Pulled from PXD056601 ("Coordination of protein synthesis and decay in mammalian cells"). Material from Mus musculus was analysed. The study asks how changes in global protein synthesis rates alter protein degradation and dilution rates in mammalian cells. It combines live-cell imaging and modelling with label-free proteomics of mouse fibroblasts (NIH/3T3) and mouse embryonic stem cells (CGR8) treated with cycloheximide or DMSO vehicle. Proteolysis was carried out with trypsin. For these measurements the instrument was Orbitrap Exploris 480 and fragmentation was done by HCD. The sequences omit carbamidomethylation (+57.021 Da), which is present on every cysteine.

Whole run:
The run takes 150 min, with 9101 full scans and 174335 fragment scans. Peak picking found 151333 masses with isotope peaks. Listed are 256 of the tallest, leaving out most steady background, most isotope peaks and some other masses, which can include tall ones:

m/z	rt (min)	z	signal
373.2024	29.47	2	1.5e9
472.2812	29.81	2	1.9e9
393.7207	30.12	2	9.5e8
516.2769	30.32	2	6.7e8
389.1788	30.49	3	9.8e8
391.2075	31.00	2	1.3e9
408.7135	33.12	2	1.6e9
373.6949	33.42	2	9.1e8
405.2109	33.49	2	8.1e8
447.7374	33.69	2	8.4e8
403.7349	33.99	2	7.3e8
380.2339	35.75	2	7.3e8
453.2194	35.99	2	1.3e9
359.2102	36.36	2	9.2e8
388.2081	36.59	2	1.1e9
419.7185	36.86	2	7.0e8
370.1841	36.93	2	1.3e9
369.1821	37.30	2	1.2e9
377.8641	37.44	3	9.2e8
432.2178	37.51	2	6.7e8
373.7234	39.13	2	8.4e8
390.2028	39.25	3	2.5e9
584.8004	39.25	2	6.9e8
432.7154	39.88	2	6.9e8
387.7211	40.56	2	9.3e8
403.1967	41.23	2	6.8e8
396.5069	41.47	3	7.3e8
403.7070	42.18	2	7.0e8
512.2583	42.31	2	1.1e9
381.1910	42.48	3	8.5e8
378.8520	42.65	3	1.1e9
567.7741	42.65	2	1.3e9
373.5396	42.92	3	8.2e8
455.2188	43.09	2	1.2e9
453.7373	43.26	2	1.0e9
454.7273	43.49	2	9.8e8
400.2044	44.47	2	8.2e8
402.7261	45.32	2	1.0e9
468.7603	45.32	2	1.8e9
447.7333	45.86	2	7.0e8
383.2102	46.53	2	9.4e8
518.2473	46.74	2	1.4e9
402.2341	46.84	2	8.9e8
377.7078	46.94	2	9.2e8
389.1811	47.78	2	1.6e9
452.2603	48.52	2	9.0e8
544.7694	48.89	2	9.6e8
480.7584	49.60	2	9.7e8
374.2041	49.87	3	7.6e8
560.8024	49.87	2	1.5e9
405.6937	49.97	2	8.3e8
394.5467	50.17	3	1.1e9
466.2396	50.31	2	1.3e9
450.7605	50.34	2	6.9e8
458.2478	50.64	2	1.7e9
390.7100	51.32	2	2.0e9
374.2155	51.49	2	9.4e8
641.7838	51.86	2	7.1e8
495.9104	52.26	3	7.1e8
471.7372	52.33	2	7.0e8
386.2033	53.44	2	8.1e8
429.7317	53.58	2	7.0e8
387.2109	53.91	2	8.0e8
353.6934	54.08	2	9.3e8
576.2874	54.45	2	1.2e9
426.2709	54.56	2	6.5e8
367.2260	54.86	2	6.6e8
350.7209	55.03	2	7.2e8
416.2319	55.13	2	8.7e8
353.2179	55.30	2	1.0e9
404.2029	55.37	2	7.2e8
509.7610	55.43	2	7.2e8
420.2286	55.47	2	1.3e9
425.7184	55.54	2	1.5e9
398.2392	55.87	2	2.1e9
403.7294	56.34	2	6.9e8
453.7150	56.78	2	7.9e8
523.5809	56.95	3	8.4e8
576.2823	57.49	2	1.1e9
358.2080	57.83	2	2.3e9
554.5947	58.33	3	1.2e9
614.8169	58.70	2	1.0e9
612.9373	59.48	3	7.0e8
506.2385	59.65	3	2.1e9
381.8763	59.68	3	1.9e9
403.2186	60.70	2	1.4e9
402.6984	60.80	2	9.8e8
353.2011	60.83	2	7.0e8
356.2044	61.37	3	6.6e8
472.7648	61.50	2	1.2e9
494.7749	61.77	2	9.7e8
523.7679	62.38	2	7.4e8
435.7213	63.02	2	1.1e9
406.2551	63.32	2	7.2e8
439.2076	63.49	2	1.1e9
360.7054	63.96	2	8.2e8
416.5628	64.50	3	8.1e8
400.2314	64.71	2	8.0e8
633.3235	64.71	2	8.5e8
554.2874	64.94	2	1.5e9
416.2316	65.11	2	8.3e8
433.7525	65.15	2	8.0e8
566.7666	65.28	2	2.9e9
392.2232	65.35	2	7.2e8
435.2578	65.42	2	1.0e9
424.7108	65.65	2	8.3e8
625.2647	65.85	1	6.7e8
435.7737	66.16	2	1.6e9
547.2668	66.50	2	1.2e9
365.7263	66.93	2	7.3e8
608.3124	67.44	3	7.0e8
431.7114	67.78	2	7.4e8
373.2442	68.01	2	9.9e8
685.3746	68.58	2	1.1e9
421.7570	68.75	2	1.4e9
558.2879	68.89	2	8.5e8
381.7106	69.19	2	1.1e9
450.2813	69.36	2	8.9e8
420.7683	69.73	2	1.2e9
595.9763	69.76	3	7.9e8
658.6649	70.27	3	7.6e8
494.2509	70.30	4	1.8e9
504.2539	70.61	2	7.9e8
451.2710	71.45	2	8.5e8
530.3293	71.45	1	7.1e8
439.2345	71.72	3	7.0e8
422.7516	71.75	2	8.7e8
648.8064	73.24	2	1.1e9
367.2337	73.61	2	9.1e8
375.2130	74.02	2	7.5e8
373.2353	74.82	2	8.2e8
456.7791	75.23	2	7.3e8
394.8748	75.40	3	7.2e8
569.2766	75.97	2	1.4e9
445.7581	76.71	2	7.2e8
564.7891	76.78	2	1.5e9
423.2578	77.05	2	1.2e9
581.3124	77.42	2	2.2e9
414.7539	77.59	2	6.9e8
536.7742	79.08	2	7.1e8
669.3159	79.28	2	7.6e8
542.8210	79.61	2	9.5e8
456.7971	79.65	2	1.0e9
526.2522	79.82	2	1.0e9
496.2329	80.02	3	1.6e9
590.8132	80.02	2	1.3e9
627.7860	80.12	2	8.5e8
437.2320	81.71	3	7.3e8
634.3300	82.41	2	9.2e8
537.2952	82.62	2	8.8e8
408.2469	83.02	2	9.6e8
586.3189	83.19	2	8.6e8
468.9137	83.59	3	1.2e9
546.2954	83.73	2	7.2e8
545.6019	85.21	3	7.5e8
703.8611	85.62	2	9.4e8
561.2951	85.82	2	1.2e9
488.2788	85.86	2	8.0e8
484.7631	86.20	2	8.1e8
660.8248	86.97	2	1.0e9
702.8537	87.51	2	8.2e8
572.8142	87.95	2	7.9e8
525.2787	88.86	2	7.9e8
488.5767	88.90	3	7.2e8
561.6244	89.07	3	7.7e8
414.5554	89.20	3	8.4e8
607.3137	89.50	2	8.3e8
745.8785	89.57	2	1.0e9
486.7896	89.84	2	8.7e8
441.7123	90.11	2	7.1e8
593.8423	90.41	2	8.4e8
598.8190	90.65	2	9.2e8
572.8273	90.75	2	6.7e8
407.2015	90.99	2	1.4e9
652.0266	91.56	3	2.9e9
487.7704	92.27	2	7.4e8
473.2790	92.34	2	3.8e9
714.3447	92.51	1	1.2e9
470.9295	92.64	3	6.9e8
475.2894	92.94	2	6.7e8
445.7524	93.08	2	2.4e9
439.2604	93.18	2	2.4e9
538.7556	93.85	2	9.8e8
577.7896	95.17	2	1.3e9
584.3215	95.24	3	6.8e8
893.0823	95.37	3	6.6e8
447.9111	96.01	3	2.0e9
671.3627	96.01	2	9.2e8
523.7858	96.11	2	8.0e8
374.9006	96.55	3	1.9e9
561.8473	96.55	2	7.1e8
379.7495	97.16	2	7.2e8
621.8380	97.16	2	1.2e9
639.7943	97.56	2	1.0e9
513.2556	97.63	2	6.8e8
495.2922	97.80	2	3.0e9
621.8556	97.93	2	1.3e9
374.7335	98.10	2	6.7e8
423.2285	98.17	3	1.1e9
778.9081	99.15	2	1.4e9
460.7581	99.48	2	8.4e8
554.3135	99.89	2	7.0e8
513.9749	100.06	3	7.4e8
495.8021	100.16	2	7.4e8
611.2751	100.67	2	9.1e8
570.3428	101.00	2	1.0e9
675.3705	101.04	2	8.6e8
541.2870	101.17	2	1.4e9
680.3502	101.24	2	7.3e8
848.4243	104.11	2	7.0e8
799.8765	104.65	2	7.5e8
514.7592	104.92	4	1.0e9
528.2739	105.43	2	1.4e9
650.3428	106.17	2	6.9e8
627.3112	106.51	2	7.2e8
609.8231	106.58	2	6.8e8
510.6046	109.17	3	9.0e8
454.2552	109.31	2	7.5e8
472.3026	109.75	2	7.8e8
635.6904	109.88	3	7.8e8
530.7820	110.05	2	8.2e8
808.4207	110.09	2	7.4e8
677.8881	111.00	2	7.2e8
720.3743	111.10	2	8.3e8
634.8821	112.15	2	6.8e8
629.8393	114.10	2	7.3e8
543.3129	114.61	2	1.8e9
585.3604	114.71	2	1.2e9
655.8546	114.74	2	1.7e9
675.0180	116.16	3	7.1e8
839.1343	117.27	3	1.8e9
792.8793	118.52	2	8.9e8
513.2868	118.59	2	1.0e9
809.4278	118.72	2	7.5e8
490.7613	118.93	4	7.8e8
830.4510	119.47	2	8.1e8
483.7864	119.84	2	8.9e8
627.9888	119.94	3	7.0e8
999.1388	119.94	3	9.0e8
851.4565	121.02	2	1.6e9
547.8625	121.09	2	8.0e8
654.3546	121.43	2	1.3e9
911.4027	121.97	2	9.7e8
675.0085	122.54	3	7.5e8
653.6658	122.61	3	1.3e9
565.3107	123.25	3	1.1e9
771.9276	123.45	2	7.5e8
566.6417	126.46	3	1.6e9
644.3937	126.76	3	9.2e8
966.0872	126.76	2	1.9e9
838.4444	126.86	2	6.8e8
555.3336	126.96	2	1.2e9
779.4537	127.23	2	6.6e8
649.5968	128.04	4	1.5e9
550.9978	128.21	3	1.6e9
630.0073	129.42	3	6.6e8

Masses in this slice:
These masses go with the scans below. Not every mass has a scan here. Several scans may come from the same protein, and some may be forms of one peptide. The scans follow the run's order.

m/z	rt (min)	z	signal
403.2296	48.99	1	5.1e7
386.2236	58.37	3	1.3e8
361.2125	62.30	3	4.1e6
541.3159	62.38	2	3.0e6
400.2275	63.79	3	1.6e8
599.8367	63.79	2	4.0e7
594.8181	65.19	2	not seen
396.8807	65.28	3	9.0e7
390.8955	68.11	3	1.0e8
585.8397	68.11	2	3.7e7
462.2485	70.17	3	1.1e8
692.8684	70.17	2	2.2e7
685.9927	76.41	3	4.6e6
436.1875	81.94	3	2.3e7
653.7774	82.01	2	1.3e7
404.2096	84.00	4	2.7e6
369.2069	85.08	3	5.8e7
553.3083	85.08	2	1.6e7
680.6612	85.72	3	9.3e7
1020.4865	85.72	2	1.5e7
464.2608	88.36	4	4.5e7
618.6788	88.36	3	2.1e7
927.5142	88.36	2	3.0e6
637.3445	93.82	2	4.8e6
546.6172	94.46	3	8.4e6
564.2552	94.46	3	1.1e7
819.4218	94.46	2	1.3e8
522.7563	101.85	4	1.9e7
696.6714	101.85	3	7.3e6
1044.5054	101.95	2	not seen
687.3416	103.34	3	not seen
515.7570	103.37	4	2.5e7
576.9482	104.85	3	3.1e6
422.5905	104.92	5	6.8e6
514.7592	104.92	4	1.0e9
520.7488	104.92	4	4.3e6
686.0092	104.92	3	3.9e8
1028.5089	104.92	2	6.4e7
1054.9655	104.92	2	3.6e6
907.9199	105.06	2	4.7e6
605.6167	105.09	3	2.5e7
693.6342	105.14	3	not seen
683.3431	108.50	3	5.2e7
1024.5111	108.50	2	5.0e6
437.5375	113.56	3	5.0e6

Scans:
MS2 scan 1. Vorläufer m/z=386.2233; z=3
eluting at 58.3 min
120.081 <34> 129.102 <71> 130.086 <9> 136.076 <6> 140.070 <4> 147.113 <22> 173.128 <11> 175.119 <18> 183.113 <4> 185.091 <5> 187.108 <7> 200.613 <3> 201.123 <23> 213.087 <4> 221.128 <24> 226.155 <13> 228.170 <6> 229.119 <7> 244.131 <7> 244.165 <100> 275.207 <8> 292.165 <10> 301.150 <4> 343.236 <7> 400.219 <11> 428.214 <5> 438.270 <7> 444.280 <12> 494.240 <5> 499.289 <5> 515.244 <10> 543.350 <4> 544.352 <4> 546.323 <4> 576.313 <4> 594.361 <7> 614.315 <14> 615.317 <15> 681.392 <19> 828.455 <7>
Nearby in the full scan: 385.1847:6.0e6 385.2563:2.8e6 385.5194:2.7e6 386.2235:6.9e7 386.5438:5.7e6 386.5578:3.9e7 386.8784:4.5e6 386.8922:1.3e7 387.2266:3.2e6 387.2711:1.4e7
Leading candidate: VKGDVDVTVPK
Estimated confidence: 90%
Other contenders: VKGDVDVSLPK (prob. 10%)
Ion assignments, taking the likeliest candidate:
mz,ion
129.102,y1-H2O
130.086,y1-NH3
147.113,y1
200.613,b4++
226.155,y2-H2O
228.170,b2
244.165,y2
301.150,int. KGD
343.236,y3
400.219,b4
444.280,y4
499.289,b5
543.350,y5
614.315,b6

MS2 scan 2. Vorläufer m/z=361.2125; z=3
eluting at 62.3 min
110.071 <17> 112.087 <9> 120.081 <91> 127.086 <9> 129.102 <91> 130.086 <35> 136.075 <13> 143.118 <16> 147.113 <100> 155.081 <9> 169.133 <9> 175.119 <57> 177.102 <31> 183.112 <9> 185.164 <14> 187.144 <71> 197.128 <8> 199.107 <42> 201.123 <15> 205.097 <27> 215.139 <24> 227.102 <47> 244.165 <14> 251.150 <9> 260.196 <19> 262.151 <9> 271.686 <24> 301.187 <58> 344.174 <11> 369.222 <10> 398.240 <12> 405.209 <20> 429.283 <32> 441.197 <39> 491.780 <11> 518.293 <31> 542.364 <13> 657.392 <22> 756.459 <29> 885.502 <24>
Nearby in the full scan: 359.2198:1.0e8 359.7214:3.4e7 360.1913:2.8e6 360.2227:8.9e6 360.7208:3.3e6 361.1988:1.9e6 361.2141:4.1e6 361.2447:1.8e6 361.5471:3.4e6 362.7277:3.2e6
Leading candidate: VPEVDIKGPK
Estimated confidence: 99%
Ion assignments:
mz,ion
129.102,y1-H2O
130.086,y1-NH3
147.113,y1
169.133,a2
197.128,b2
244.165,y2
271.686,y5++
301.187,y3
429.283,y4
441.197,int. PEVD
491.780,y9++
542.364,y5
657.392,y6
756.459,y7
885.502,y8

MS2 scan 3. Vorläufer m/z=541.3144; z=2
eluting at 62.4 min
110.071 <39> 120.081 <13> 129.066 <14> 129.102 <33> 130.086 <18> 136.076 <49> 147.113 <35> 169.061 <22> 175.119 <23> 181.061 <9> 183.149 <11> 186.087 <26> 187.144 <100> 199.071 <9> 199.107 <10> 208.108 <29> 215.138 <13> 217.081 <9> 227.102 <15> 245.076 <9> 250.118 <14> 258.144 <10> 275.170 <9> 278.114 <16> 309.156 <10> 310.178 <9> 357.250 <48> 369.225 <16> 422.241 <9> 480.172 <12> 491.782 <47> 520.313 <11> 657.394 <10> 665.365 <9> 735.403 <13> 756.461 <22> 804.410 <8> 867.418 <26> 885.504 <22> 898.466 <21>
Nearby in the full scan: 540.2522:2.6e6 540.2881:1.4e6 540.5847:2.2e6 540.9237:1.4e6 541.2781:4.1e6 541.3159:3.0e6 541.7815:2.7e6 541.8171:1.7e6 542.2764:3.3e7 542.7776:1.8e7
The same neutral mass as scan 2, in a different charge state and at about the same time. Shared peaks include scan 2's y1, y6, y7, y8 and y9++.
Leading candidate: VPEVDIKGPK
Estimated confidence: 99%
Ion assignments:
mz,ion
129.102,y1-H2O
130.086,y1-NH3
147.113,y1
491.782,y9++
657.394,y6
756.461,y7
885.504,y8
Likely interfering peptide: GQYNTYPIK (2+, m/z 542.28): b2 186.087, y3 357.250, y4 520.313, y6 735.403, y7 898.466

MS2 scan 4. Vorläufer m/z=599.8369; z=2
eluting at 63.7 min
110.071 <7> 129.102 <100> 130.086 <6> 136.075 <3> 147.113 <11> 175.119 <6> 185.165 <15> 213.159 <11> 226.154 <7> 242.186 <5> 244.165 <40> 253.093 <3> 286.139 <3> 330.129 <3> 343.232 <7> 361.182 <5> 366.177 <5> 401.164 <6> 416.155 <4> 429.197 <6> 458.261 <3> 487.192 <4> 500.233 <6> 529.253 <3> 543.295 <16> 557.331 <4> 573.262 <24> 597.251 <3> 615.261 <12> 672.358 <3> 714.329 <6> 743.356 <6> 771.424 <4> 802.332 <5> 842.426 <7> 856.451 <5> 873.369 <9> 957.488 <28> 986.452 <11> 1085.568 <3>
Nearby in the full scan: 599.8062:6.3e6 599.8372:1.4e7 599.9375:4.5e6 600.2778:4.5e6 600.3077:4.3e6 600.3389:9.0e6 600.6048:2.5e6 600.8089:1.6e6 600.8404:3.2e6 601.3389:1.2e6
Leading candidate: IKGEVDVDVPK
Estimated confidence: 99%
Ion assignments:
mz,ion
129.102,y1-H2O
130.086,y1-NH3
147.113,y1
226.154,y2-H2O
242.186,b2
244.165,y2
286.139,int. GEV
330.129,int. DVD
343.232,y3
401.164,int. GEVD
429.197,int. VDVD
458.261,y4
543.295,y10++
557.331,y5
672.358,y6
771.424,y7
856.451,b8
957.488,y9
Likely interfering peptide: IVLANDPDADR (2+, m/z 599.81): y1 175.119, b2 213.159, y3 361.182, y5 573.262, y7 802.332, y8 873.369, y9 986.452

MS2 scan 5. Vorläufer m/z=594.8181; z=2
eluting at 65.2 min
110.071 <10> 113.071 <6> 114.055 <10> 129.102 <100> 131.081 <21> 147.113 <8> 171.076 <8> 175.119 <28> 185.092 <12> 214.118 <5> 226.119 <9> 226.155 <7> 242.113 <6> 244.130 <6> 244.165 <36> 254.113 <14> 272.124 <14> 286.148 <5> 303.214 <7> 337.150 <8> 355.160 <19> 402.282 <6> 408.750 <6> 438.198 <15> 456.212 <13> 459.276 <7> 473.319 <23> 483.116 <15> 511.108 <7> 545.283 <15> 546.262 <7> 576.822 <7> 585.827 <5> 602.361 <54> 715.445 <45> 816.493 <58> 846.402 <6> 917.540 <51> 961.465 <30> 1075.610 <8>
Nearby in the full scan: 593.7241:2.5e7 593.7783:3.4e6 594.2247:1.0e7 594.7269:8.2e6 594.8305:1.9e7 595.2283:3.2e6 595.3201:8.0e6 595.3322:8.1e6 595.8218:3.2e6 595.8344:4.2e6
Leading candidate: VKGDMDVTVPK
Estimated confidence: 85%
Other contenders: VKGDVDMSLPK (prob. 5%)
Ion assignments, taking the likeliest candidate:
mz,ion
129.102,y1-H2O
147.113,y1
226.155,y2-H2O
244.165,y2
545.283,y10++
846.402,b8
961.465,y9

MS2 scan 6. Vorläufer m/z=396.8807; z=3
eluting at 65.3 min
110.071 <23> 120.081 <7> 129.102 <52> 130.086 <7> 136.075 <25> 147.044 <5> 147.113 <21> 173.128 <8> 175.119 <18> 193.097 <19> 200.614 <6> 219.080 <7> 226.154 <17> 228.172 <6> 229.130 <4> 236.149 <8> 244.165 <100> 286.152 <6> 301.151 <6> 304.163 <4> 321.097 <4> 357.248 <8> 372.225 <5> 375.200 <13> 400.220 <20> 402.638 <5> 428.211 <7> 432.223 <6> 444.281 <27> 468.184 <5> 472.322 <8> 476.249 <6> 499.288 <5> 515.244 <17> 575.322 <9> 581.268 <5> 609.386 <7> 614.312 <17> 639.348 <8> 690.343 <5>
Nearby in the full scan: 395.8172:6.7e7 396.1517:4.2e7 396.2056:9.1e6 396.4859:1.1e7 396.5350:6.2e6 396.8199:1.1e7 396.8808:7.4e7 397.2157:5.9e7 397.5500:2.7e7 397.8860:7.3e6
Leading candidate: VKGDVDMSLPK
Estimated confidence: 99%
Ion assignments:
mz,ion
129.102,y1-H2O
130.086,y1-NH3
147.113,y1
200.614,b4++
219.080,int. MS
226.154,y2-H2O
228.172,b2
244.165,y2
301.151,int. KGD
357.248,y3
372.225,a4
400.220,b4
444.281,y4
499.288,b5
575.322,y5
614.312,b6
690.343,y6

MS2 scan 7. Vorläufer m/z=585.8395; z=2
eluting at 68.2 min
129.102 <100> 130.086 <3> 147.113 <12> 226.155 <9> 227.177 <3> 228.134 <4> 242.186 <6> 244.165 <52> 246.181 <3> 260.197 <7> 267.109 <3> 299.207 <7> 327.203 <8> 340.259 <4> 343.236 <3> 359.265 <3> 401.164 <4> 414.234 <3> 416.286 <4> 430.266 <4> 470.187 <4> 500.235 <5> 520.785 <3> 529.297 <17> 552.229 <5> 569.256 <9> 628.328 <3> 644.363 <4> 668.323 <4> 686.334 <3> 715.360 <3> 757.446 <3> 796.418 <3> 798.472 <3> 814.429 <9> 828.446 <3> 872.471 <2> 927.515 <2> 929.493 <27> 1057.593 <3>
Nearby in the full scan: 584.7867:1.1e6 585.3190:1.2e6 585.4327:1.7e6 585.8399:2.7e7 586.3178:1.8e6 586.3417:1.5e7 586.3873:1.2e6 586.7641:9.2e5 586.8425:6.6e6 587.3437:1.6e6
Leading candidate: IKGDIDVSVPK
Estimated confidence: 95%
Other contenders: LKGDVDVSLPK (prob. 5%)
Ion assignments, taking the likeliest candidate:
mz,ion
129.102,y1-H2O
130.086,y1-NH3
147.113,y1
226.155,y2-H2O
242.186,b2
244.165,y2
299.207,b3
343.236,y3
401.164,int. GDID
414.234,b4
430.266,y4
520.785,y10-NH3++
529.297,y10++
644.363,y6
757.446,y7
828.446,b8
872.471,y8
927.515,b9
929.493,y9
1057.593,y10

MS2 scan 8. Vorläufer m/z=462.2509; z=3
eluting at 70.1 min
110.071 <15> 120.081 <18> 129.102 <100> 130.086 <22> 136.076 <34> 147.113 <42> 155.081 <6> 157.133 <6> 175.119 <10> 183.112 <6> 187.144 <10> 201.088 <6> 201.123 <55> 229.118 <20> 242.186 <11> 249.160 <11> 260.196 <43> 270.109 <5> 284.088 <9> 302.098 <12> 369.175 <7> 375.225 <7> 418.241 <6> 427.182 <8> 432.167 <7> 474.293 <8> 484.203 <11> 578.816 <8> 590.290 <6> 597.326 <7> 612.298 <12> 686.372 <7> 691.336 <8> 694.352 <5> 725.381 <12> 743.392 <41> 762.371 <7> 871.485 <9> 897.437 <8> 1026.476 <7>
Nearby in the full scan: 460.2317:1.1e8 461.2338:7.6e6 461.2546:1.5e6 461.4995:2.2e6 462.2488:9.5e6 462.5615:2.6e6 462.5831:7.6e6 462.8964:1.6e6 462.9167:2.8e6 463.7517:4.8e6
Leading candidate: VEGDLKGPDVDIK
Estimated confidence: 99%
Ion assignments:
mz,ion
129.102,y1-H2O
130.086,y1-NH3
147.113,y1
155.081,int. GP
201.123,a2
229.118,b2
242.186,y2-H2O
260.196,y2
270.109,int. GPD
284.088,int. EGD-H2O
302.098,int. EGD
369.175,int. GPDV
375.225,y3
427.182,int. PDVD
474.293,y4
578.816,y11++
686.372,y6
725.381,y7-H2O
743.392,y7
871.485,y8

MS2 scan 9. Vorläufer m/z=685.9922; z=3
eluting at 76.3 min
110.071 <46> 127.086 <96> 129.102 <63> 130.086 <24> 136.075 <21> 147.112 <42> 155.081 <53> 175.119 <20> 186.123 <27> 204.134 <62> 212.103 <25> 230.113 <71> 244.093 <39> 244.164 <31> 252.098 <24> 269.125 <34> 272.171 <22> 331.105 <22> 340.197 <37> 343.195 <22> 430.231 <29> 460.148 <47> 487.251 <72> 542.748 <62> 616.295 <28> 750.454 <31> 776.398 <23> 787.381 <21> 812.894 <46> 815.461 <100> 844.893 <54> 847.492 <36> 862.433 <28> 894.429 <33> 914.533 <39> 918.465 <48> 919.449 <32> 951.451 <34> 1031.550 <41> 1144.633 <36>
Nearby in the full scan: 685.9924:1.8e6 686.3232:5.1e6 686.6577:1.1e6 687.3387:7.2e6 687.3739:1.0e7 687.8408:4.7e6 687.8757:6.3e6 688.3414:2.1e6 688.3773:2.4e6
Leading candidate: GPNVDM(ox)SRPDIEIEGPEGK
Estimated confidence: 99%
Ion assignments:
mz,ion
127.086,a2
129.102,y1-H2O
130.086,y1-NH3
147.112,y1
155.081,b2
186.123,y2-H2O
204.134,y2
252.098,b3-NH3
269.125,b3
430.231,y4
487.251,y5
616.295,y6
787.381,y14++
812.894,y15-CH4SO++
844.893,y15++
862.433,y16-CH4SO++
894.429,y16++
919.449,y17-CH4SO++
951.451,y17++

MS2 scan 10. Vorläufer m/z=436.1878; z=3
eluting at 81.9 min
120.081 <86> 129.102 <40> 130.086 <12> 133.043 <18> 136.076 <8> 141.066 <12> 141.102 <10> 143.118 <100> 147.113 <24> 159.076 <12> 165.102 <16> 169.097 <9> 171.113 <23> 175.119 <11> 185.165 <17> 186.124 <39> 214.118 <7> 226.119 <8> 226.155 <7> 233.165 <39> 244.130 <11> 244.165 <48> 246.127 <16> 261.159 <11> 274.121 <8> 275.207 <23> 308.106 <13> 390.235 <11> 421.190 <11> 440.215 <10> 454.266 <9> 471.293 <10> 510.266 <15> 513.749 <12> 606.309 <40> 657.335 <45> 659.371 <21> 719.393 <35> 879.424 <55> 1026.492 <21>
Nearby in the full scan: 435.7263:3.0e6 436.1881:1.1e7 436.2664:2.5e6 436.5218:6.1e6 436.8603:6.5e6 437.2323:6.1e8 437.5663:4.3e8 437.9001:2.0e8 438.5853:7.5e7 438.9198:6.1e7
Leading candidate: GEGPEVDVNLPK and an iron(III) ion in place of three protons (+52.911 Da), position not fixed by the fragments
Estimated confidence: 40%
Other contenders: other (prob. 60%)
Ion assignments:
mz,ion
129.102,y1-H2O
130.086,y1-NH3
147.113,y1
159.076,a2
226.155,y2-H2O
244.165,y2
454.266,y4-NH3
471.293,y4

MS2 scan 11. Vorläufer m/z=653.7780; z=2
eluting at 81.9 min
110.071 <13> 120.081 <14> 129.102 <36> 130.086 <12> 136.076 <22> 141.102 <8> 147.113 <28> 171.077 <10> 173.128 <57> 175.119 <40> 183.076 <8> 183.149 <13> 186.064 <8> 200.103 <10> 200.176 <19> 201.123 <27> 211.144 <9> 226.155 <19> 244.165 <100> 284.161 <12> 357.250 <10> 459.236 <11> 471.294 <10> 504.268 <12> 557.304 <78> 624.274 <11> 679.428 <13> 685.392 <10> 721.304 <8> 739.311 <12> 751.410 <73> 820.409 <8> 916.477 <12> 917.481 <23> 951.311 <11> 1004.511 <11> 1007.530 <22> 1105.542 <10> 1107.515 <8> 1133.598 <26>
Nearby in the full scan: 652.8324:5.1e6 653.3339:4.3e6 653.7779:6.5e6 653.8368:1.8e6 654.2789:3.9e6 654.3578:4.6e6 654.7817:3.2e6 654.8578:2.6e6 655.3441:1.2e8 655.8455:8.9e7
Leading candidate: GEGPEVDVNLPK with an iron(III) ion in place of three protons (+52.911 Da) (unlocalised)
Estimated confidence: 40%
Other contenders: other (prob. 60%)
Ion assignments:
mz,ion
129.102,y1-H2O
130.086,y1-NH3
147.113,y1
226.155,y2-H2O
244.165,y2
357.250,y3
471.294,y4
685.392,y6

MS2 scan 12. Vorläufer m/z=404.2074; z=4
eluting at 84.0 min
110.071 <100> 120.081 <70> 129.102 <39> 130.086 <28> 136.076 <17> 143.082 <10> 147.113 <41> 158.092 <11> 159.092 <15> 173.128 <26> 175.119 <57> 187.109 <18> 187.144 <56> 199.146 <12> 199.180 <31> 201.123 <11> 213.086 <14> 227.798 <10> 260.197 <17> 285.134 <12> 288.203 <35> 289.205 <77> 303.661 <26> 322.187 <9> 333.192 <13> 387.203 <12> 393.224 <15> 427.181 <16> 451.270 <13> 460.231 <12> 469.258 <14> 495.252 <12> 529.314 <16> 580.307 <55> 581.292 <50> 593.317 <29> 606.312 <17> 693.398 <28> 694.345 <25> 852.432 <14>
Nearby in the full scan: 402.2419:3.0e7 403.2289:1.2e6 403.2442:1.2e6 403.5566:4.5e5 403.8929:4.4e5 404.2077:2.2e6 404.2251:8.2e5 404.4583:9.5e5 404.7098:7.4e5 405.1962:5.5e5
Leading candidate: VPDVDVHGPDWHLK
Estimated confidence: 90%
Ion assignments:
mz,ion
110.071,imm(H)
129.102,y1-H2O
130.086,y1-NH3
147.113,y1
159.092,imm(W)
260.197,y2
427.181,int. PDVD
495.252,y8++
852.432,y7

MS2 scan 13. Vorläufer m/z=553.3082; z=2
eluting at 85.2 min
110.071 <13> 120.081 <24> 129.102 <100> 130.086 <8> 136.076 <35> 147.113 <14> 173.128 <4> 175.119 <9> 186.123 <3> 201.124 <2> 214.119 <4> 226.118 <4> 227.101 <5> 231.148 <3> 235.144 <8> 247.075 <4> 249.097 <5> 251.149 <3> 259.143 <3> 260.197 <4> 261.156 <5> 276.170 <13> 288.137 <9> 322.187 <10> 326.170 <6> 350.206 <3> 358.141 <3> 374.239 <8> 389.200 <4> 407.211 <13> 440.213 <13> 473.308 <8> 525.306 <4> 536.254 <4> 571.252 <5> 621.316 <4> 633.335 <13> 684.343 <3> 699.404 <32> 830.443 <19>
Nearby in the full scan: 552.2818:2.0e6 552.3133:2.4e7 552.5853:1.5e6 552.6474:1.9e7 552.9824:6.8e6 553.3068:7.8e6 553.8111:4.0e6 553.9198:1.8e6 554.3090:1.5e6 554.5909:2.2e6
Leading candidate: FKMPEVNIK
Estimated confidence: 99%
Ion assignments:
mz,ion
120.081,imm(F)
129.102,y1-H2O
130.086,y1-NH3
147.113,y1
259.143,b2-NH3
260.197,y2
276.170,b2
326.170,int. PEV
350.206,y6++
358.141,int. MPE
374.239,y3
389.200,b3-H2O
407.211,b3
440.213,int. PEVN
473.308,y4
699.404,y6
830.443,y7

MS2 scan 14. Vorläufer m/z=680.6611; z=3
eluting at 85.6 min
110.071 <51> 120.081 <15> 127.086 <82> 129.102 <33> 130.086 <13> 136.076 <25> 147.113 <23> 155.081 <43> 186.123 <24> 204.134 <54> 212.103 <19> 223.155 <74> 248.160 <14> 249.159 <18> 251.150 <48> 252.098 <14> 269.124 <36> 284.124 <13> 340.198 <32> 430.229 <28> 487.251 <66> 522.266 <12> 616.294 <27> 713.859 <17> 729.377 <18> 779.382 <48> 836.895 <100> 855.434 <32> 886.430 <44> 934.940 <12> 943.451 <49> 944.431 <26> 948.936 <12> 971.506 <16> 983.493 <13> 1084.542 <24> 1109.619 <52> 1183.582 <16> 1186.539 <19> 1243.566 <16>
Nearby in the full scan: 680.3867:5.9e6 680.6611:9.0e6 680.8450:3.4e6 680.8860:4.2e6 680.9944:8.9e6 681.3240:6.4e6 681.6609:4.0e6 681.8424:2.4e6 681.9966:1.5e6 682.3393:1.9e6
Against scan 9, this peptide measures about 15.99 Da lighter. Shared peaks include scan 9's b2, b3, y1, y2, y4, y5 and y6. Moved by the same mass, divided by the ion's charge: that scan's y14++ to 779.382, y15++ to 836.895, y16++ to 886.430, y17++ to 943.451.
Leading candidate: GPNVDMSRPDIEIEGPEGK
Estimated confidence: 99%
Ion assignments:
mz,ion
127.086,a2
129.102,y1-H2O
130.086,y1-NH3
147.113,y1
155.081,b2
186.123,y2-H2O
204.134,y2
212.103,int. PN
252.098,b3-NH3
269.124,b3
284.124,int. EGP
430.229,y4
487.251,y5
616.294,y6
713.859,y13++
729.377,y7
779.382,y14++
836.895,y15++
886.430,y16++
934.940,y17-NH3++
943.451,y17++
971.506,y9
1183.582,y11

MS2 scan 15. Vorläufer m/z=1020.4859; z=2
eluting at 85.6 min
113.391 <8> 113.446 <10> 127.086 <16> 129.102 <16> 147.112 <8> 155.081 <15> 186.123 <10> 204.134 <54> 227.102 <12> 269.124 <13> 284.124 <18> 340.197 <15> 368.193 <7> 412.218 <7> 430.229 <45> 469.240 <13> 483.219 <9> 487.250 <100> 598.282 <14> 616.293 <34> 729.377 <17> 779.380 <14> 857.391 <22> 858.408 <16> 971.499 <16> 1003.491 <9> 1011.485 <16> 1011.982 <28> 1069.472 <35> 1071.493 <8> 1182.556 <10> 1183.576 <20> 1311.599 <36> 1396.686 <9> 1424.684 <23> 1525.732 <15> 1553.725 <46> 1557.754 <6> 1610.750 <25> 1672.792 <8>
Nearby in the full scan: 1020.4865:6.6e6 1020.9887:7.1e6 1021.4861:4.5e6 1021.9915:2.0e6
Same neutral mass as scan 14, at another charge and at about the same time. Recurring here: that scan's y2, y4, y5, y6, y7, y9, y11 and y14++.
Leading candidate: GPNVDMSRPDIEIEGPEGK
Estimated confidence: 99%
Ion assignments:
mz,ion
127.086,a2
129.102,y1-H2O
147.112,y1
155.081,b2
186.123,y2-H2O
204.134,y2
227.102,int. PE
269.124,b3
284.124,int. EGP
340.197,a4
368.193,b4
412.218,y4-H2O
430.229,y4
469.240,y5-H2O
483.219,b5
487.250,y5
598.282,y6-H2O
616.293,y6
729.377,y7
779.380,y14++
857.391,b8
971.499,y9
1011.485,precursor-H2O++
1011.982,precursor-NH3++
1069.472,b10
1182.556,b11
1183.576,y11
1311.599,b12
1396.686,a13
1424.684,b13
1525.732,a14
1553.725,b14
1557.754,y14
1610.750,b15
1672.792,y15

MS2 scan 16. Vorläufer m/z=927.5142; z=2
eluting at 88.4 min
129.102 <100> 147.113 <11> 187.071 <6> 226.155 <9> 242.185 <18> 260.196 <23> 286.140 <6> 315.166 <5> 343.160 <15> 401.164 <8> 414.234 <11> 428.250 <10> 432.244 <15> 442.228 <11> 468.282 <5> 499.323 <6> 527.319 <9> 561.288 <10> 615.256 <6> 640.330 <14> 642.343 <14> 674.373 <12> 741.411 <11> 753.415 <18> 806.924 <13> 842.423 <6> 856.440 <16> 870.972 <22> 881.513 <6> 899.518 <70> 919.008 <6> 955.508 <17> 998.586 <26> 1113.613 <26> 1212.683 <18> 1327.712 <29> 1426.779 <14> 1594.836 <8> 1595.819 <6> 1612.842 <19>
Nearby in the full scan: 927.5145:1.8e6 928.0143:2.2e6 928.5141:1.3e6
Against scan 4, the neutral mass is about 655.35 Da heavier. The peaks in common include scan 4's b2, b8 and y1. Moved by the same mass: that scan's y2 to 899.518 (y8 here), y3 to 998.586 (y9 here), y4 to 1113.613 (y10 here), y5 to 1212.683 (y11 here), y6 to 1327.712 (y12 here).
Leading candidate: IKGEVDVDVPKLEGDLK
Estimated confidence: 99%
Ion assignments:
mz,ion
129.102,y1-H2O
147.113,y1
187.071,int. GE
226.155,int. PK
242.185,b2
260.196,y2
286.140,int. GEV
315.166,int. KGE
401.164,int. GEVD
414.234,y4-H2O
428.250,b4
432.244,y4
468.282,int. PKLE
499.323,a5
527.319,b5
561.288,y5
640.330,int. PKLEGD
642.343,b6
674.373,y6
741.411,b7
806.924,y15++
856.440,b8
870.972,y16++
881.513,y8-H2O
899.518,y8
919.008,precursor-NH3++
955.508,b9
998.586,y9
1113.613,y10
1212.683,y11
1327.712,y12
1426.779,y13
1594.836,b15
1595.819,y15-NH3
1612.842,y15

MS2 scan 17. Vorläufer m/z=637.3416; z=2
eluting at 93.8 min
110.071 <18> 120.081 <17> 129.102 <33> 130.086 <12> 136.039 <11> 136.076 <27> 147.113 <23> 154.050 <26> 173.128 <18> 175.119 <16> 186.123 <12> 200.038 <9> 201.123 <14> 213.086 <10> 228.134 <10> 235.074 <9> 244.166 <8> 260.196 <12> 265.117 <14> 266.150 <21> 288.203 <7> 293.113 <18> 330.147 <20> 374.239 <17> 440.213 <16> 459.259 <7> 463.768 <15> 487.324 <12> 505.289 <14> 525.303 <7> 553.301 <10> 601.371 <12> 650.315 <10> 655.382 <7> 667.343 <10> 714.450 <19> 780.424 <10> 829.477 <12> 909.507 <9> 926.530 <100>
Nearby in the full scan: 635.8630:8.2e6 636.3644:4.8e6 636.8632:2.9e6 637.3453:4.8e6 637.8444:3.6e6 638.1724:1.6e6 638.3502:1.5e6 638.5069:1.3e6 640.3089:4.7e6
Leading candidate: ISM(ox)PDLNLNLK
Estimated confidence: 99%
Ion assignments:
mz,ion
129.102,y1-H2O
130.086,y1-NH3
147.113,y1
173.128,a2
201.123,b2
213.086,int. PD
228.134,int. LN
235.074,int. SM(ox)
260.196,y2
330.147,b3-H2O
374.239,y3
440.213,int. PDLN
463.768,y8++
487.324,y4
553.301,int. PDLNL
601.371,y5
667.343,int. PDLNLN
714.450,y6
829.477,y7
909.507,y8-NH3
926.530,y8

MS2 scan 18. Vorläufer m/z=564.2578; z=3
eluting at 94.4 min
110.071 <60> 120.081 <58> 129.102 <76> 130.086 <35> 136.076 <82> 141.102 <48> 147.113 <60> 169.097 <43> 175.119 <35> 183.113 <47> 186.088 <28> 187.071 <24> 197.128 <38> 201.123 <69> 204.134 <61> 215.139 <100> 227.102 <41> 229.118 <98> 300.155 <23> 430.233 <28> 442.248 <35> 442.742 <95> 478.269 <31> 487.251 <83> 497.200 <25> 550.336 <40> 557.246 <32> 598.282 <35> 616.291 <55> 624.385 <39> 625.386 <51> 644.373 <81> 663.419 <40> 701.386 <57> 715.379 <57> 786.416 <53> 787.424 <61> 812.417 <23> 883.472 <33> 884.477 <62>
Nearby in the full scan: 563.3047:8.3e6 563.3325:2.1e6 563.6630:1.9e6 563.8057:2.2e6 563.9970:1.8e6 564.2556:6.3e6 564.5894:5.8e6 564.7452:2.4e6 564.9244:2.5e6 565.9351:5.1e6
Leading candidate: LDANIPEVAVEGPEGK with an iron(III) ion in place of three protons (+52.911 Da); the site is not settled
Estimated confidence: 40%
Other contenders: other (prob. 60%)
Ion assignments:
mz,ion
129.102,y1-H2O
130.086,y1-NH3
147.113,y1
201.123,a2
204.134,y2
229.118,b2
300.155,b3
430.233,y4
487.251,y5
598.282,y6-H2O
616.291,y6

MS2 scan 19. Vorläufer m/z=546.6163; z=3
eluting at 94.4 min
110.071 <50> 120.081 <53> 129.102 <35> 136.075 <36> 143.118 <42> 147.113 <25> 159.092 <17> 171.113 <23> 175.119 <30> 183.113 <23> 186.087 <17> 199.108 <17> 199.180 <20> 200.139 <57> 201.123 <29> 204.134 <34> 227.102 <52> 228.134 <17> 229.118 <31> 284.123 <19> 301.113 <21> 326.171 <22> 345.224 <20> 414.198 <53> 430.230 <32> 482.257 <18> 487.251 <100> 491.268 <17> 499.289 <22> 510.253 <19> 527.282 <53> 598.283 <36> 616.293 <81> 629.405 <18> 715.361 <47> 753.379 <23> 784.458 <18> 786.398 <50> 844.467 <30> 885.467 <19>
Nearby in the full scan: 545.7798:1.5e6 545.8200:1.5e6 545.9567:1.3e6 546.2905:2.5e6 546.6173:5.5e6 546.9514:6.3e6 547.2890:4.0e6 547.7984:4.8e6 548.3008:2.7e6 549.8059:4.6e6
Leading candidate: LDANIPEVAVEGPEGK
Estimated confidence: 99%
Ion assignments:
mz,ion
129.102,y1-H2O
143.118,int. VA-CO
147.113,y1
171.113,int. VA
186.087,int. AN
199.108,int. PE-CO
200.139,int. NI-CO
201.123,a2
204.134,y2
227.102,int. PE
228.134,int. NI
229.118,b2
284.123,int. EGP
301.113,int. DAN
326.171,int. PEV
414.198,b4
430.230,y4
487.251,y5
499.289,a5
510.253,b5-NH3
527.282,b5
598.283,y6-H2O
616.293,y6
715.361,y7
753.379,b7
786.398,y8
885.467,y9

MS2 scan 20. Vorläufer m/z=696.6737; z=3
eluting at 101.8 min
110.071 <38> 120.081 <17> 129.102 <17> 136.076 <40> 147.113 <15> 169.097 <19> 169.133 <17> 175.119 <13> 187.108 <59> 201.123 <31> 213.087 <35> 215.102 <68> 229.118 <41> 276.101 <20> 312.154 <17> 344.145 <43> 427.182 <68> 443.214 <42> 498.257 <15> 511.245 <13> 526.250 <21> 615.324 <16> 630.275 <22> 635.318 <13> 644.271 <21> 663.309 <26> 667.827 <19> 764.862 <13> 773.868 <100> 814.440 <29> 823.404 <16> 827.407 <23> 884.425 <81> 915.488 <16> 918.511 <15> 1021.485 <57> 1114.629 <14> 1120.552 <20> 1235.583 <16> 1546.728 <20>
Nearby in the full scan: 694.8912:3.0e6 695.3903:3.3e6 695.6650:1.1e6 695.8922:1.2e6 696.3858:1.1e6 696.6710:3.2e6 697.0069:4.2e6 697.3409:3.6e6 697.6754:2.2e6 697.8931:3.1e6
Leading candidate: VDIDVPDVDVHGPDW(diox)HLK
Estimated confidence: 85%
Other contenders: other (prob. 15%)
Ion assignments:
mz,ion
110.071,imm(H)
129.102,y1-H2O
147.113,y1
187.108,a2
201.123,int. DI-CO
213.087,int. PD
215.102,b2
229.118,int. DI
312.154,int. DVP
344.145,int. DID
427.182,int. DVPD
443.214,b4
511.245,y8++
526.250,int. PDVDV
615.324,y4
663.309,int. PDVDVH
667.827,y11++
764.862,y13-H2O++
773.868,y13++
823.404,y14++
827.407,y6
884.425,y7
1021.485,y8
1120.552,y9
1235.583,y10
1546.728,y13

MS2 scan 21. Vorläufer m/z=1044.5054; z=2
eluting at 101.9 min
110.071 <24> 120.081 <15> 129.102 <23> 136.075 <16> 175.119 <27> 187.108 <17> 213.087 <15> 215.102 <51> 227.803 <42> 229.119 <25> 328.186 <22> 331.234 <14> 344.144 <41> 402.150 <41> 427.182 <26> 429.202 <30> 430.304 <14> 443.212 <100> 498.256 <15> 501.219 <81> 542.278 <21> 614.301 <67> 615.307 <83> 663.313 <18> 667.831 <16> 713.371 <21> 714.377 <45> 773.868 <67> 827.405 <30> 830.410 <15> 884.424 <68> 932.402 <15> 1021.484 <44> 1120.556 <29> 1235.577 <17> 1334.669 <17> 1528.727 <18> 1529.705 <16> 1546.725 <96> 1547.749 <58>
The same neutral mass as scan 20, in a different charge state and at about the same time. The peaks in common include that scan's y6, y7, y8, y9, y10, y11++, y13 and y13++.
Leading candidate: VDIDVPDVDVHGPDW(diox)HLK
Estimated confidence: 80%
Other contenders: other (prob. 20%)
Ion assignments:
mz,ion
110.071,imm(H)
129.102,y1-H2O
187.108,a2
213.087,int. PD
215.102,b2
229.119,int. DI
328.186,b3
344.144,int. DID
427.182,int. DVPD
443.212,b4
542.278,b5
663.313,int. PDVDVH
667.831,y11++
773.868,y13++
827.405,y6
884.424,y7
1021.484,y8
1120.556,y9
1235.577,y10
1528.727,y13-H2O
1529.705,y13-NH3
1546.725,y13

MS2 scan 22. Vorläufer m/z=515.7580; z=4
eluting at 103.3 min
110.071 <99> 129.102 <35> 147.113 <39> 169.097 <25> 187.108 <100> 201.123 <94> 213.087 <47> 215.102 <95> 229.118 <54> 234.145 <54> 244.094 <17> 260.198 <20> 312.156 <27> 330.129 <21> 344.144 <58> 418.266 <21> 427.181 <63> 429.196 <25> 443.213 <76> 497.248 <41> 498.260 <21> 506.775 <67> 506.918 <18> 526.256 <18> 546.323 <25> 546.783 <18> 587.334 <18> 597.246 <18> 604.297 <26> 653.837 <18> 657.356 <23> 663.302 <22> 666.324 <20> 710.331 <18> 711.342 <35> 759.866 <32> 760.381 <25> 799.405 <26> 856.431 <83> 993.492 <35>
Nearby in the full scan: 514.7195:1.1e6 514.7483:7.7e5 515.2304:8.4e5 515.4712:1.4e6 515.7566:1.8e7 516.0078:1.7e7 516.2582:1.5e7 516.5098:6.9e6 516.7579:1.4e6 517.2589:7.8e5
Against scan 20, the neutral mass is about 28.00 Da lighter. Recurring here: scan 20's b2, b4 and y1. Moved by the same mass, divided by the ion's charge: scan 20's y4 to 587.334, y6 to 799.405, y7 to 856.431, y8 to 993.492, y8++ to 497.248.
Leading candidate: VDIDVPDVDVHGPDW(kyn)HLK
Estimated confidence: 85%
Other contenders: other (prob. 15%)
Ion assignments:
mz,ion
110.071,imm(H)
129.102,y1-H2O
147.113,y1
187.108,a2
201.123,int. DI-CO
213.087,int. PD
215.102,b2
229.118,int. DI
260.198,y2
312.156,int. DVP
330.129,int. DVD
344.144,int. DID
427.181,int. DVPD
429.196,int. DVDV
443.213,b4
497.248,y8++
506.918,y13+++
546.783,y9++
587.334,y4
604.297,y10++
653.837,y11++
711.342,y12++
759.866,y13++
799.405,y6
856.431,y7
993.492,y8

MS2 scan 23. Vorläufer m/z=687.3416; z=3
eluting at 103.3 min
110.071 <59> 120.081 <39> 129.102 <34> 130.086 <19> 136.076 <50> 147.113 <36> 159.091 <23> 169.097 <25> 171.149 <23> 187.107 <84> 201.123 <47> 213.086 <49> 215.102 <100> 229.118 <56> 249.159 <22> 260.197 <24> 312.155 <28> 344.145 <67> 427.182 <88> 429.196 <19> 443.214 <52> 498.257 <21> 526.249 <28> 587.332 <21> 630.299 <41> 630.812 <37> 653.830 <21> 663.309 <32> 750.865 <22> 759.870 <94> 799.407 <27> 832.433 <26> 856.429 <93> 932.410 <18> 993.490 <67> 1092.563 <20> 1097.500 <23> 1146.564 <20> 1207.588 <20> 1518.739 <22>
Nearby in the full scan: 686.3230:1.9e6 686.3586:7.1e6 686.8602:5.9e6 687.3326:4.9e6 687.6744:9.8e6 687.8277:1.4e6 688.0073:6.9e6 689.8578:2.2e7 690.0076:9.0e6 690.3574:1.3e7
Same neutral mass as scan 22, at another charge and at about the same time. Recurring here: scan 22's y1, y2, y4, y6, y7, y8, y11++ and y13++.
Leading candidate: VDIDVPDVDVHGPDW(kyn)HLK
Estimated confidence: 85%
Other contenders: other (prob. 15%)
Ion assignments:
mz,ion
110.071,imm(H)
129.102,y1-H2O
130.086,y1-NH3
147.113,y1
159.091,imm(W)
187.107,a2
201.123,int. DI-CO
213.086,int. PD
215.102,b2
229.118,int. DI
260.197,y2
312.155,int. DVP
344.145,int. DID
427.182,int. DVPD
429.196,int. DVDV
443.214,b4
526.249,int. PDVDV
587.332,y4
653.830,y11++
663.309,int. PDVDVH
750.865,y13-H2O++
759.870,y13++
799.407,y6
856.429,y7
993.490,y8
1092.563,y9
1207.588,y10
1518.739,y13

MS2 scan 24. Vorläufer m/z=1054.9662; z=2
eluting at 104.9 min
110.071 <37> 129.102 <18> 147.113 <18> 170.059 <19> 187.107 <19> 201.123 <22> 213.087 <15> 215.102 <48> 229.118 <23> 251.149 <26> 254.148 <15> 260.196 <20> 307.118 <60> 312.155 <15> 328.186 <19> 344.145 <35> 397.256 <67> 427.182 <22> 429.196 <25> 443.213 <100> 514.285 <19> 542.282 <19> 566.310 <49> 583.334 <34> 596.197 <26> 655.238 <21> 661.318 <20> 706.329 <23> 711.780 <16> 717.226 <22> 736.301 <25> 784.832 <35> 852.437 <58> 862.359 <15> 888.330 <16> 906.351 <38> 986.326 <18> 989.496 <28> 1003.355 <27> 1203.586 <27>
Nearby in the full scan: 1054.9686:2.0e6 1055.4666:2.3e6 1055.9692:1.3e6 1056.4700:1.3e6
Leading candidate: none found

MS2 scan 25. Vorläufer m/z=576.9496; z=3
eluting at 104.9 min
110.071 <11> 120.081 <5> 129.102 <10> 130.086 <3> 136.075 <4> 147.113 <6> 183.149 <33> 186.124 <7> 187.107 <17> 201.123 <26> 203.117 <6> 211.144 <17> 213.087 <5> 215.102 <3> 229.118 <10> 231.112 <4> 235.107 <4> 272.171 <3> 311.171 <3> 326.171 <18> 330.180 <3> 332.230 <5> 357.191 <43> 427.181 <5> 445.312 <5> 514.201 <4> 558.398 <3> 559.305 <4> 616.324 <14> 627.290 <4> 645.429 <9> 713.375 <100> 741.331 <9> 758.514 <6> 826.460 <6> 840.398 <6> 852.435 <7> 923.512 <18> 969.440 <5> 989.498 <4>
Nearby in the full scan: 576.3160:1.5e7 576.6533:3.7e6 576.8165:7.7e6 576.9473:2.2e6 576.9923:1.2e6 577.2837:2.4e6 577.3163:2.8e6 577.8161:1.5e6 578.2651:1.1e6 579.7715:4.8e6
Leading candidate: DVPDVDVHGPDWHLK
Estimated confidence: 85%
Other contenders: other (prob. 15%)
Ion assignments:
mz,ion
110.071,imm(H)
129.102,y1-H2O
130.086,y1-NH3
147.113,y1
187.107,a2
215.102,b2
427.181,b4
852.435,y7
989.498,y8

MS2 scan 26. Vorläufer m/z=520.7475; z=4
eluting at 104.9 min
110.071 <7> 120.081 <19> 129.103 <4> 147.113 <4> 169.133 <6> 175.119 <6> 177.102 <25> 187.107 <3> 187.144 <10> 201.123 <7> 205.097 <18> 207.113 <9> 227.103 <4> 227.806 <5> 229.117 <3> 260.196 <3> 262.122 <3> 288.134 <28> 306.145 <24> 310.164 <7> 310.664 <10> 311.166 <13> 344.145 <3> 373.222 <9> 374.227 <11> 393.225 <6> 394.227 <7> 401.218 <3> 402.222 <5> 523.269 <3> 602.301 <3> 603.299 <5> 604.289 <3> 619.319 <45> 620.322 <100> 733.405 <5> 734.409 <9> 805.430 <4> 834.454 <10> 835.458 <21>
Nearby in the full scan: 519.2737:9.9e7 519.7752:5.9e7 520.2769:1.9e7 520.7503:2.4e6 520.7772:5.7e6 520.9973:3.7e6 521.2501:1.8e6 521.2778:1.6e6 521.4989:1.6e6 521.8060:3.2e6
Leading candidate: unassigned

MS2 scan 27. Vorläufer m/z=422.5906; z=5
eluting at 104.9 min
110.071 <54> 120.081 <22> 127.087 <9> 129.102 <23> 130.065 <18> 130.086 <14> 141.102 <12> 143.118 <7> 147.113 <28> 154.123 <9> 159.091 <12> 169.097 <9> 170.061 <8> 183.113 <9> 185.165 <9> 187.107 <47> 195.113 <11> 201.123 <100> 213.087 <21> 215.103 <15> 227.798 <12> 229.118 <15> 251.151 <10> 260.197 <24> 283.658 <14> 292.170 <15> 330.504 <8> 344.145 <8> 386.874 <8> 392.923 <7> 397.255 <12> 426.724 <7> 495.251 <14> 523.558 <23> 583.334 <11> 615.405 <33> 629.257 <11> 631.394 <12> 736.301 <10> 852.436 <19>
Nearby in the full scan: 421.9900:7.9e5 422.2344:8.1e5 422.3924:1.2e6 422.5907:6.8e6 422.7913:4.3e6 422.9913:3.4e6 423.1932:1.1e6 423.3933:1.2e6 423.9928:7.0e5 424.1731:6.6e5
Leading candidate: VDIDVPDVDVHGPDWHLK + an iron(III) ion in place of three protons (+52.911 Da) (site open)
Estimated confidence: 40%
Other contenders: other (prob. 60%)
Ion assignments:
mz,ion
110.071,imm(H)
129.102,y1-H2O
130.086,y1-NH3
147.113,y1
159.091,imm(W)
187.107,a2
195.113,y4+++
201.123,int. DI-CO
213.087,int. PD
215.103,b2
229.118,int. DI
251.151,int. HL
260.197,y2
283.658,y4-NH3++
292.170,y4++
330.504,y8+++
344.145,int. DID
397.255,y3
426.724,y7++
495.251,y8++
583.334,y4
629.257,b11++
852.436,y7

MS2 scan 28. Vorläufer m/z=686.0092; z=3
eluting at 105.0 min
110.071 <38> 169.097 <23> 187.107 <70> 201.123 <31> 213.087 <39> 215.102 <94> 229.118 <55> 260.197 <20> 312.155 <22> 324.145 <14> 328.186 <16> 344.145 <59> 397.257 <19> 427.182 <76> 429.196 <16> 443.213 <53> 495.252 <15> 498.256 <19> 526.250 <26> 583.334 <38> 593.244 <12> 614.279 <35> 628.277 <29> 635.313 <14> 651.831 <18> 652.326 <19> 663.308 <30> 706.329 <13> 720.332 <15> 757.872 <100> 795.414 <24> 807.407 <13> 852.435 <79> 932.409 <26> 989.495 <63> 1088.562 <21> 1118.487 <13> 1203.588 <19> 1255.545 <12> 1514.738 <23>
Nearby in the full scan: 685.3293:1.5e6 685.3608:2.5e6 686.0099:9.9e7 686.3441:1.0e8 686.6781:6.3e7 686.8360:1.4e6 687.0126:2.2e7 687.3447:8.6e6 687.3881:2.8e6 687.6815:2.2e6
Compared with scan 22, this peptide measures about 4.00 Da lighter. The peaks in common include that scan's b2, b4 and y2. Shifted by that mass, divided by the ion's charge: that scan's y4 to 583.334, y6 to 795.414, y7 to 852.435, y8 to 989.495, y8++ to 495.252.
Leading candidate: VDIDVPDVDVHGPDWHLK
Estimated confidence: 99%
Ion assignments:
mz,ion
110.071,imm(H)
187.107,a2
201.123,int. DI-CO
213.087,int. PD
215.102,b2
229.118,int. DI
260.197,y2
312.155,int. DVP
324.145,int. WH
328.186,b3
344.145,int. DID
397.257,y3
427.182,int. DVPD
429.196,int. DVDV
443.213,b4
495.252,y8++
526.250,int. PDVDV
583.334,y4
651.831,y11++
663.308,int. PDVDVH
757.872,y13++
795.414,y6
807.407,y14++
852.435,y7
989.495,y8
1088.562,y9
1203.588,y10
1514.738,y13

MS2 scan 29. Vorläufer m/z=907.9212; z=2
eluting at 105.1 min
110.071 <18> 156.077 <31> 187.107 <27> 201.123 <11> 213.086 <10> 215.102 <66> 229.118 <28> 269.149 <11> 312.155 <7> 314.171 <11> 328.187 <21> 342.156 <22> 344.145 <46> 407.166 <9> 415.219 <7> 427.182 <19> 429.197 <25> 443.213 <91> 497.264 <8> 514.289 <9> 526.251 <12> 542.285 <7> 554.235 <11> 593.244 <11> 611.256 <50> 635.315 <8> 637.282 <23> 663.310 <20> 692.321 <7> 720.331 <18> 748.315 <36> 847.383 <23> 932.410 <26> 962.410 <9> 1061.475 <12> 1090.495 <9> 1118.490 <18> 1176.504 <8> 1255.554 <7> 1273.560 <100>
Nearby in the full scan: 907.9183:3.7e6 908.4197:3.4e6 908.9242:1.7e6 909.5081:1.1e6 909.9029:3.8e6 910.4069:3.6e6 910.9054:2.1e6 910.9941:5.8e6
Against scan 28, this peptide measures about 241.18 Da lighter. Shared peaks include that scan's b2, b3 and b4. Shifted by that mass: scan 28's y3 to 156.077 (y1 here), y4 to 342.156 (y2 here), y6 to 554.235 (y4 here), y7 to 611.256 (y5 here), y8 to 748.315 (y6 here).
Leading candidate: VDIDVPDVDVHGPDWH
Estimated confidence: 99%
Ion assignments:
mz,ion
110.071,imm(H)
156.077,y1
187.107,a2
201.123,int. DI-CO
213.086,int. PD
215.102,b2
229.118,int. DI
312.155,int. DVP
314.171,int. VDV
328.187,b3
342.156,y2
344.145,int. DID
407.166,int. HGPD
415.219,a4
427.182,int. DVPD
429.197,int. DVDV
443.213,b4
514.289,a5
526.251,int. PDVDV
542.285,b5
554.235,y4
593.244,y5-H2O
611.256,y5
637.282,y11++
663.310,int. PDVDVH
748.315,y6
847.383,y7
962.410,y8
1061.475,y9
1176.504,y10
1255.554,y11-H2O
1273.560,y11

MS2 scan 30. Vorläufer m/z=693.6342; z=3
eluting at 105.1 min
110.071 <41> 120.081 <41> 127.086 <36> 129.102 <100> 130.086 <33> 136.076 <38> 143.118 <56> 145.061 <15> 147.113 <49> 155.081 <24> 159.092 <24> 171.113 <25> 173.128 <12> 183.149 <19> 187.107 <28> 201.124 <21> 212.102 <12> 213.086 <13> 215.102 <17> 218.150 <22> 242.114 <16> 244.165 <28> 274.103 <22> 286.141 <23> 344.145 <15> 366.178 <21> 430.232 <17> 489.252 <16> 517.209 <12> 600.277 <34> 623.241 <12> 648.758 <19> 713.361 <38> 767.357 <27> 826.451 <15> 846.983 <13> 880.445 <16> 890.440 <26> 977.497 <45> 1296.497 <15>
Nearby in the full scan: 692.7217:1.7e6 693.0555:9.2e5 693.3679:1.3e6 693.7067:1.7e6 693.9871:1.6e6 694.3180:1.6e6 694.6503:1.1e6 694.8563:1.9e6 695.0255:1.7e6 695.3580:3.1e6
Leading candidate: GPSVDVEVPDVDLECPDAK, carrying a calcium ion in place of two protons (+37.947 Da) at an undetermined site
Estimated confidence: 40%
Other contenders: other (prob. 60%)
Ion assignments:
mz,ion
127.086,a2
129.102,y1-H2O
130.086,y1-NH3
147.113,y1
155.081,b2
201.124,y2-NH3
218.150,y2
242.114,b3
344.145,int. DVE
430.232,y4
648.758,y11++
880.445,b9
1296.497,y11

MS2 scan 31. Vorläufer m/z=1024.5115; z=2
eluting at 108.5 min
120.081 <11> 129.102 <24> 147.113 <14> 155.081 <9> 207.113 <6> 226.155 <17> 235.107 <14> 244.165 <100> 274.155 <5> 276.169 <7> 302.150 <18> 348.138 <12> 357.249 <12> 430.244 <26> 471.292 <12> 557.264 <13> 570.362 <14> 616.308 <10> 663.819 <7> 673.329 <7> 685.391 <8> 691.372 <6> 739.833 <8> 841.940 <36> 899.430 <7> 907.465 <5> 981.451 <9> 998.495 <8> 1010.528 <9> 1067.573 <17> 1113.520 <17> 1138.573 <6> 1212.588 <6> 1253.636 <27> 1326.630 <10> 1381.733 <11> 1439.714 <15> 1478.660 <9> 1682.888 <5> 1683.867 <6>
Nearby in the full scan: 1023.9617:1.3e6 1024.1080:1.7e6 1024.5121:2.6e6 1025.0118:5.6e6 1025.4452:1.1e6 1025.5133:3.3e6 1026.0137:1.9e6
Leading candidate: FSMPGFKGEGPEVDVNLPK
Estimated confidence: 99%
Ion assignments:
mz,ion
120.081,imm(F)
129.102,y1-H2O
147.113,y1
155.081,int. PG
207.113,a2
226.155,y2-H2O
235.107,b2
244.165,y2
276.169,int. FK
302.150,int. PGF
348.138,b3-H2O
357.249,y3
430.244,int. PGFK
471.292,y4
570.362,y5
616.308,int. PGFKGE
685.391,y6
691.372,y13++
739.833,b14++
841.940,y16++
907.465,y17++
981.451,b9
1067.573,y10
1253.636,y12
1381.733,y13
1478.660,b14
1682.888,y16

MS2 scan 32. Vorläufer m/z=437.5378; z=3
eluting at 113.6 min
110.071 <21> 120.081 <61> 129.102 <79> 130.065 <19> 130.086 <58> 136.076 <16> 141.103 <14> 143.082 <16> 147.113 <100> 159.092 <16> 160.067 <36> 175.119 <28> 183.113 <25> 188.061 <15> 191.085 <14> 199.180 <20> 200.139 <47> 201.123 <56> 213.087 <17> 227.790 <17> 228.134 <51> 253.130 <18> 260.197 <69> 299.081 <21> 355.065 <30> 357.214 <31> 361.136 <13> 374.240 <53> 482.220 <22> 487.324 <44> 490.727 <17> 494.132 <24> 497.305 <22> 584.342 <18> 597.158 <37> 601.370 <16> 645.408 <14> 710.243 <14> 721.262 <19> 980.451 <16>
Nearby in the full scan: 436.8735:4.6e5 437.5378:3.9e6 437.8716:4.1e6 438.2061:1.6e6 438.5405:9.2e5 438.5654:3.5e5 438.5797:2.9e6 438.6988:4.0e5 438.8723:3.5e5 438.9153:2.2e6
Against scan 17, this peptide measures about 36.92 Da heavier. The peaks in common include scan 17's b2, y1, y2, y3, y4 and y5.
Leading candidate: ISMPDLNLNLK with an iron(III) ion in place of three protons (+52.911 Da) (unlocalised)
Estimated confidence: 90%
Ion assignments:
mz,ion
129.102,y1-H2O
130.086,y1-NH3
147.113,y1
183.113,b2-H2O
200.139,int. LN-CO
201.123,b2
228.134,int. LN
260.197,y2
357.214,y3-NH3
374.240,y3
487.324,y4
584.342,y5-NH3
597.158,b5
601.370,y5
710.243,b6

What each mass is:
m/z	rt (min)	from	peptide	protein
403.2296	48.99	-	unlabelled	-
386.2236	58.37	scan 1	VKGDVDVTVPK	Ahnak
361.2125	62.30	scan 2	VPEVDIKGPK	Ahnak
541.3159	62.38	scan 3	VPEVDIKGPK	Ahnak
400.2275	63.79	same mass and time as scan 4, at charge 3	IKGEVDVDVPK	Ahnak
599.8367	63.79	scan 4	IKGEVDVDVPK	Ahnak
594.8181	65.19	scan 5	VKGDMDVTVPK	Ahnak
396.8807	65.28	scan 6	VKGDVDMSLPK	Ahnak
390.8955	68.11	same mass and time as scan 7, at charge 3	IKGDIDVSVPK	Ahnak
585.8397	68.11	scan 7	IKGDIDVSVPK	Ahnak
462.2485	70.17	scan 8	VEGDLKGPDVDIK	Ahnak
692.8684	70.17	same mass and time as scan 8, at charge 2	VEGDLKGPDVDIK	Ahnak
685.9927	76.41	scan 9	GPNVDM(ox)SRPDIEIEGPEGK	Ahnak
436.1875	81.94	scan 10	GEGPEVDVNLPK with an iron(III) ion in place of three protons (+52.911 Da) (unlocalised) (only a guess)	Ahnak, if the peptide is right
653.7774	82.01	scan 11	GEGPEVDVNLPK with an iron(III) ion in place of three protons (+52.911 Da); the site is not settled (only a guess)	Ahnak, if the peptide is right
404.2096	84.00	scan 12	VPDVDVHGPDWHLK	Ahnak
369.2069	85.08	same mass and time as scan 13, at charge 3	FKMPEVNIK	Ahnak
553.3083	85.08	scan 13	FKMPEVNIK	Ahnak
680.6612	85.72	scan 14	GPNVDMSRPDIEIEGPEGK	Ahnak
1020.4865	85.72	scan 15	GPNVDMSRPDIEIEGPEGK	Ahnak
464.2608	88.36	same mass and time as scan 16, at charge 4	IKGEVDVDVPKLEGDLK	Ahnak
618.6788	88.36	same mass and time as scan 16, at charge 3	IKGEVDVDVPKLEGDLK	Ahnak
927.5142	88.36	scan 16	IKGEVDVDVPKLEGDLK	Ahnak
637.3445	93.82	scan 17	ISM(ox)PDLNLNLK	Ahnak
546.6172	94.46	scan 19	LDANIPEVAVEGPEGK	Ahnak
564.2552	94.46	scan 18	LDANIPEVAVEGPEGK plus an iron(III) ion in place of three protons (+52.911 Da), site not determined (only a guess)	Ahnak, if the peptide is right
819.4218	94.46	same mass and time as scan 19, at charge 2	LDANIPEVAVEGPEGK	Ahnak
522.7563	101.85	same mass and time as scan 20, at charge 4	VDIDVPDVDVHGPDW(diox)HLK	Ahnak
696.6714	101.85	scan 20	VDIDVPDVDVHGPDW(diox)HLK	Ahnak
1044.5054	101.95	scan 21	VDIDVPDVDVHGPDW(diox)HLK (uncertain)	Ahnak, if the peptide is right
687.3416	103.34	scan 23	VDIDVPDVDVHGPDW(kyn)HLK	Ahnak
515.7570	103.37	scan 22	VDIDVPDVDVHGPDW(kyn)HLK	Ahnak
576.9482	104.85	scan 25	DVPDVDVHGPDWHLK	Ahnak
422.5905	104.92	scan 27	VDIDVPDVDVHGPDWHLK plus an iron(III) ion in place of three protons (+52.911 Da), site not determined (only a guess)	Ahnak, if the peptide is right
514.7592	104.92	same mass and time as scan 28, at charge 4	VDIDVPDVDVHGPDWHLK	Ahnak
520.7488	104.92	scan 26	unlabelled	-
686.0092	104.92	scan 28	VDIDVPDVDVHGPDWHLK	Ahnak
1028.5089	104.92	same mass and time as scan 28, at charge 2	VDIDVPDVDVHGPDWHLK	Ahnak
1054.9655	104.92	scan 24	unlabelled	-
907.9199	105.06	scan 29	VDIDVPDVDVHGPDWH	Ahnak
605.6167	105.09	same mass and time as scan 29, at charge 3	VDIDVPDVDVHGPDWH	Ahnak
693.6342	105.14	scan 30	GPSVDVEVPDVDLECPDAK and a calcium ion in place of two protons (+37.947 Da), position not fixed by the fragments (only a guess)	Ahnak, if the peptide is right
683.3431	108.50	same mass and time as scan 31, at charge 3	FSMPGFKGEGPEVDVNLPK	Ahnak
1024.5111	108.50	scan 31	FSMPGFKGEGPEVDVNLPK	Ahnak
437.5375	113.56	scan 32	ISMPDLNLNLK with an iron(III) ion in place of three protons (+52.911 Da); the site is not settled	Ahnak

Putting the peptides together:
- Scans 1, 2, 3, 4, 5, 6, 7, 8, 9, 12, 13, 14, 15, 16, 17, 19, 20, 22, 23, 25, 28, 29, 31 and 32: 17 peptides of AHNAK nucleoprotein (Ahnak, E9Q616). These scans cover residues 1208-1218, 2115-2125, 2310-2320, 2337-2352, 2384-2419, 2596-2623, 2716-2728, 2833-2843, 2886-2904, 2935-2943 and 2947-2957 of its 5656 residues. Scans 10, 11, 18, 21, 27 and 30 may belong here too.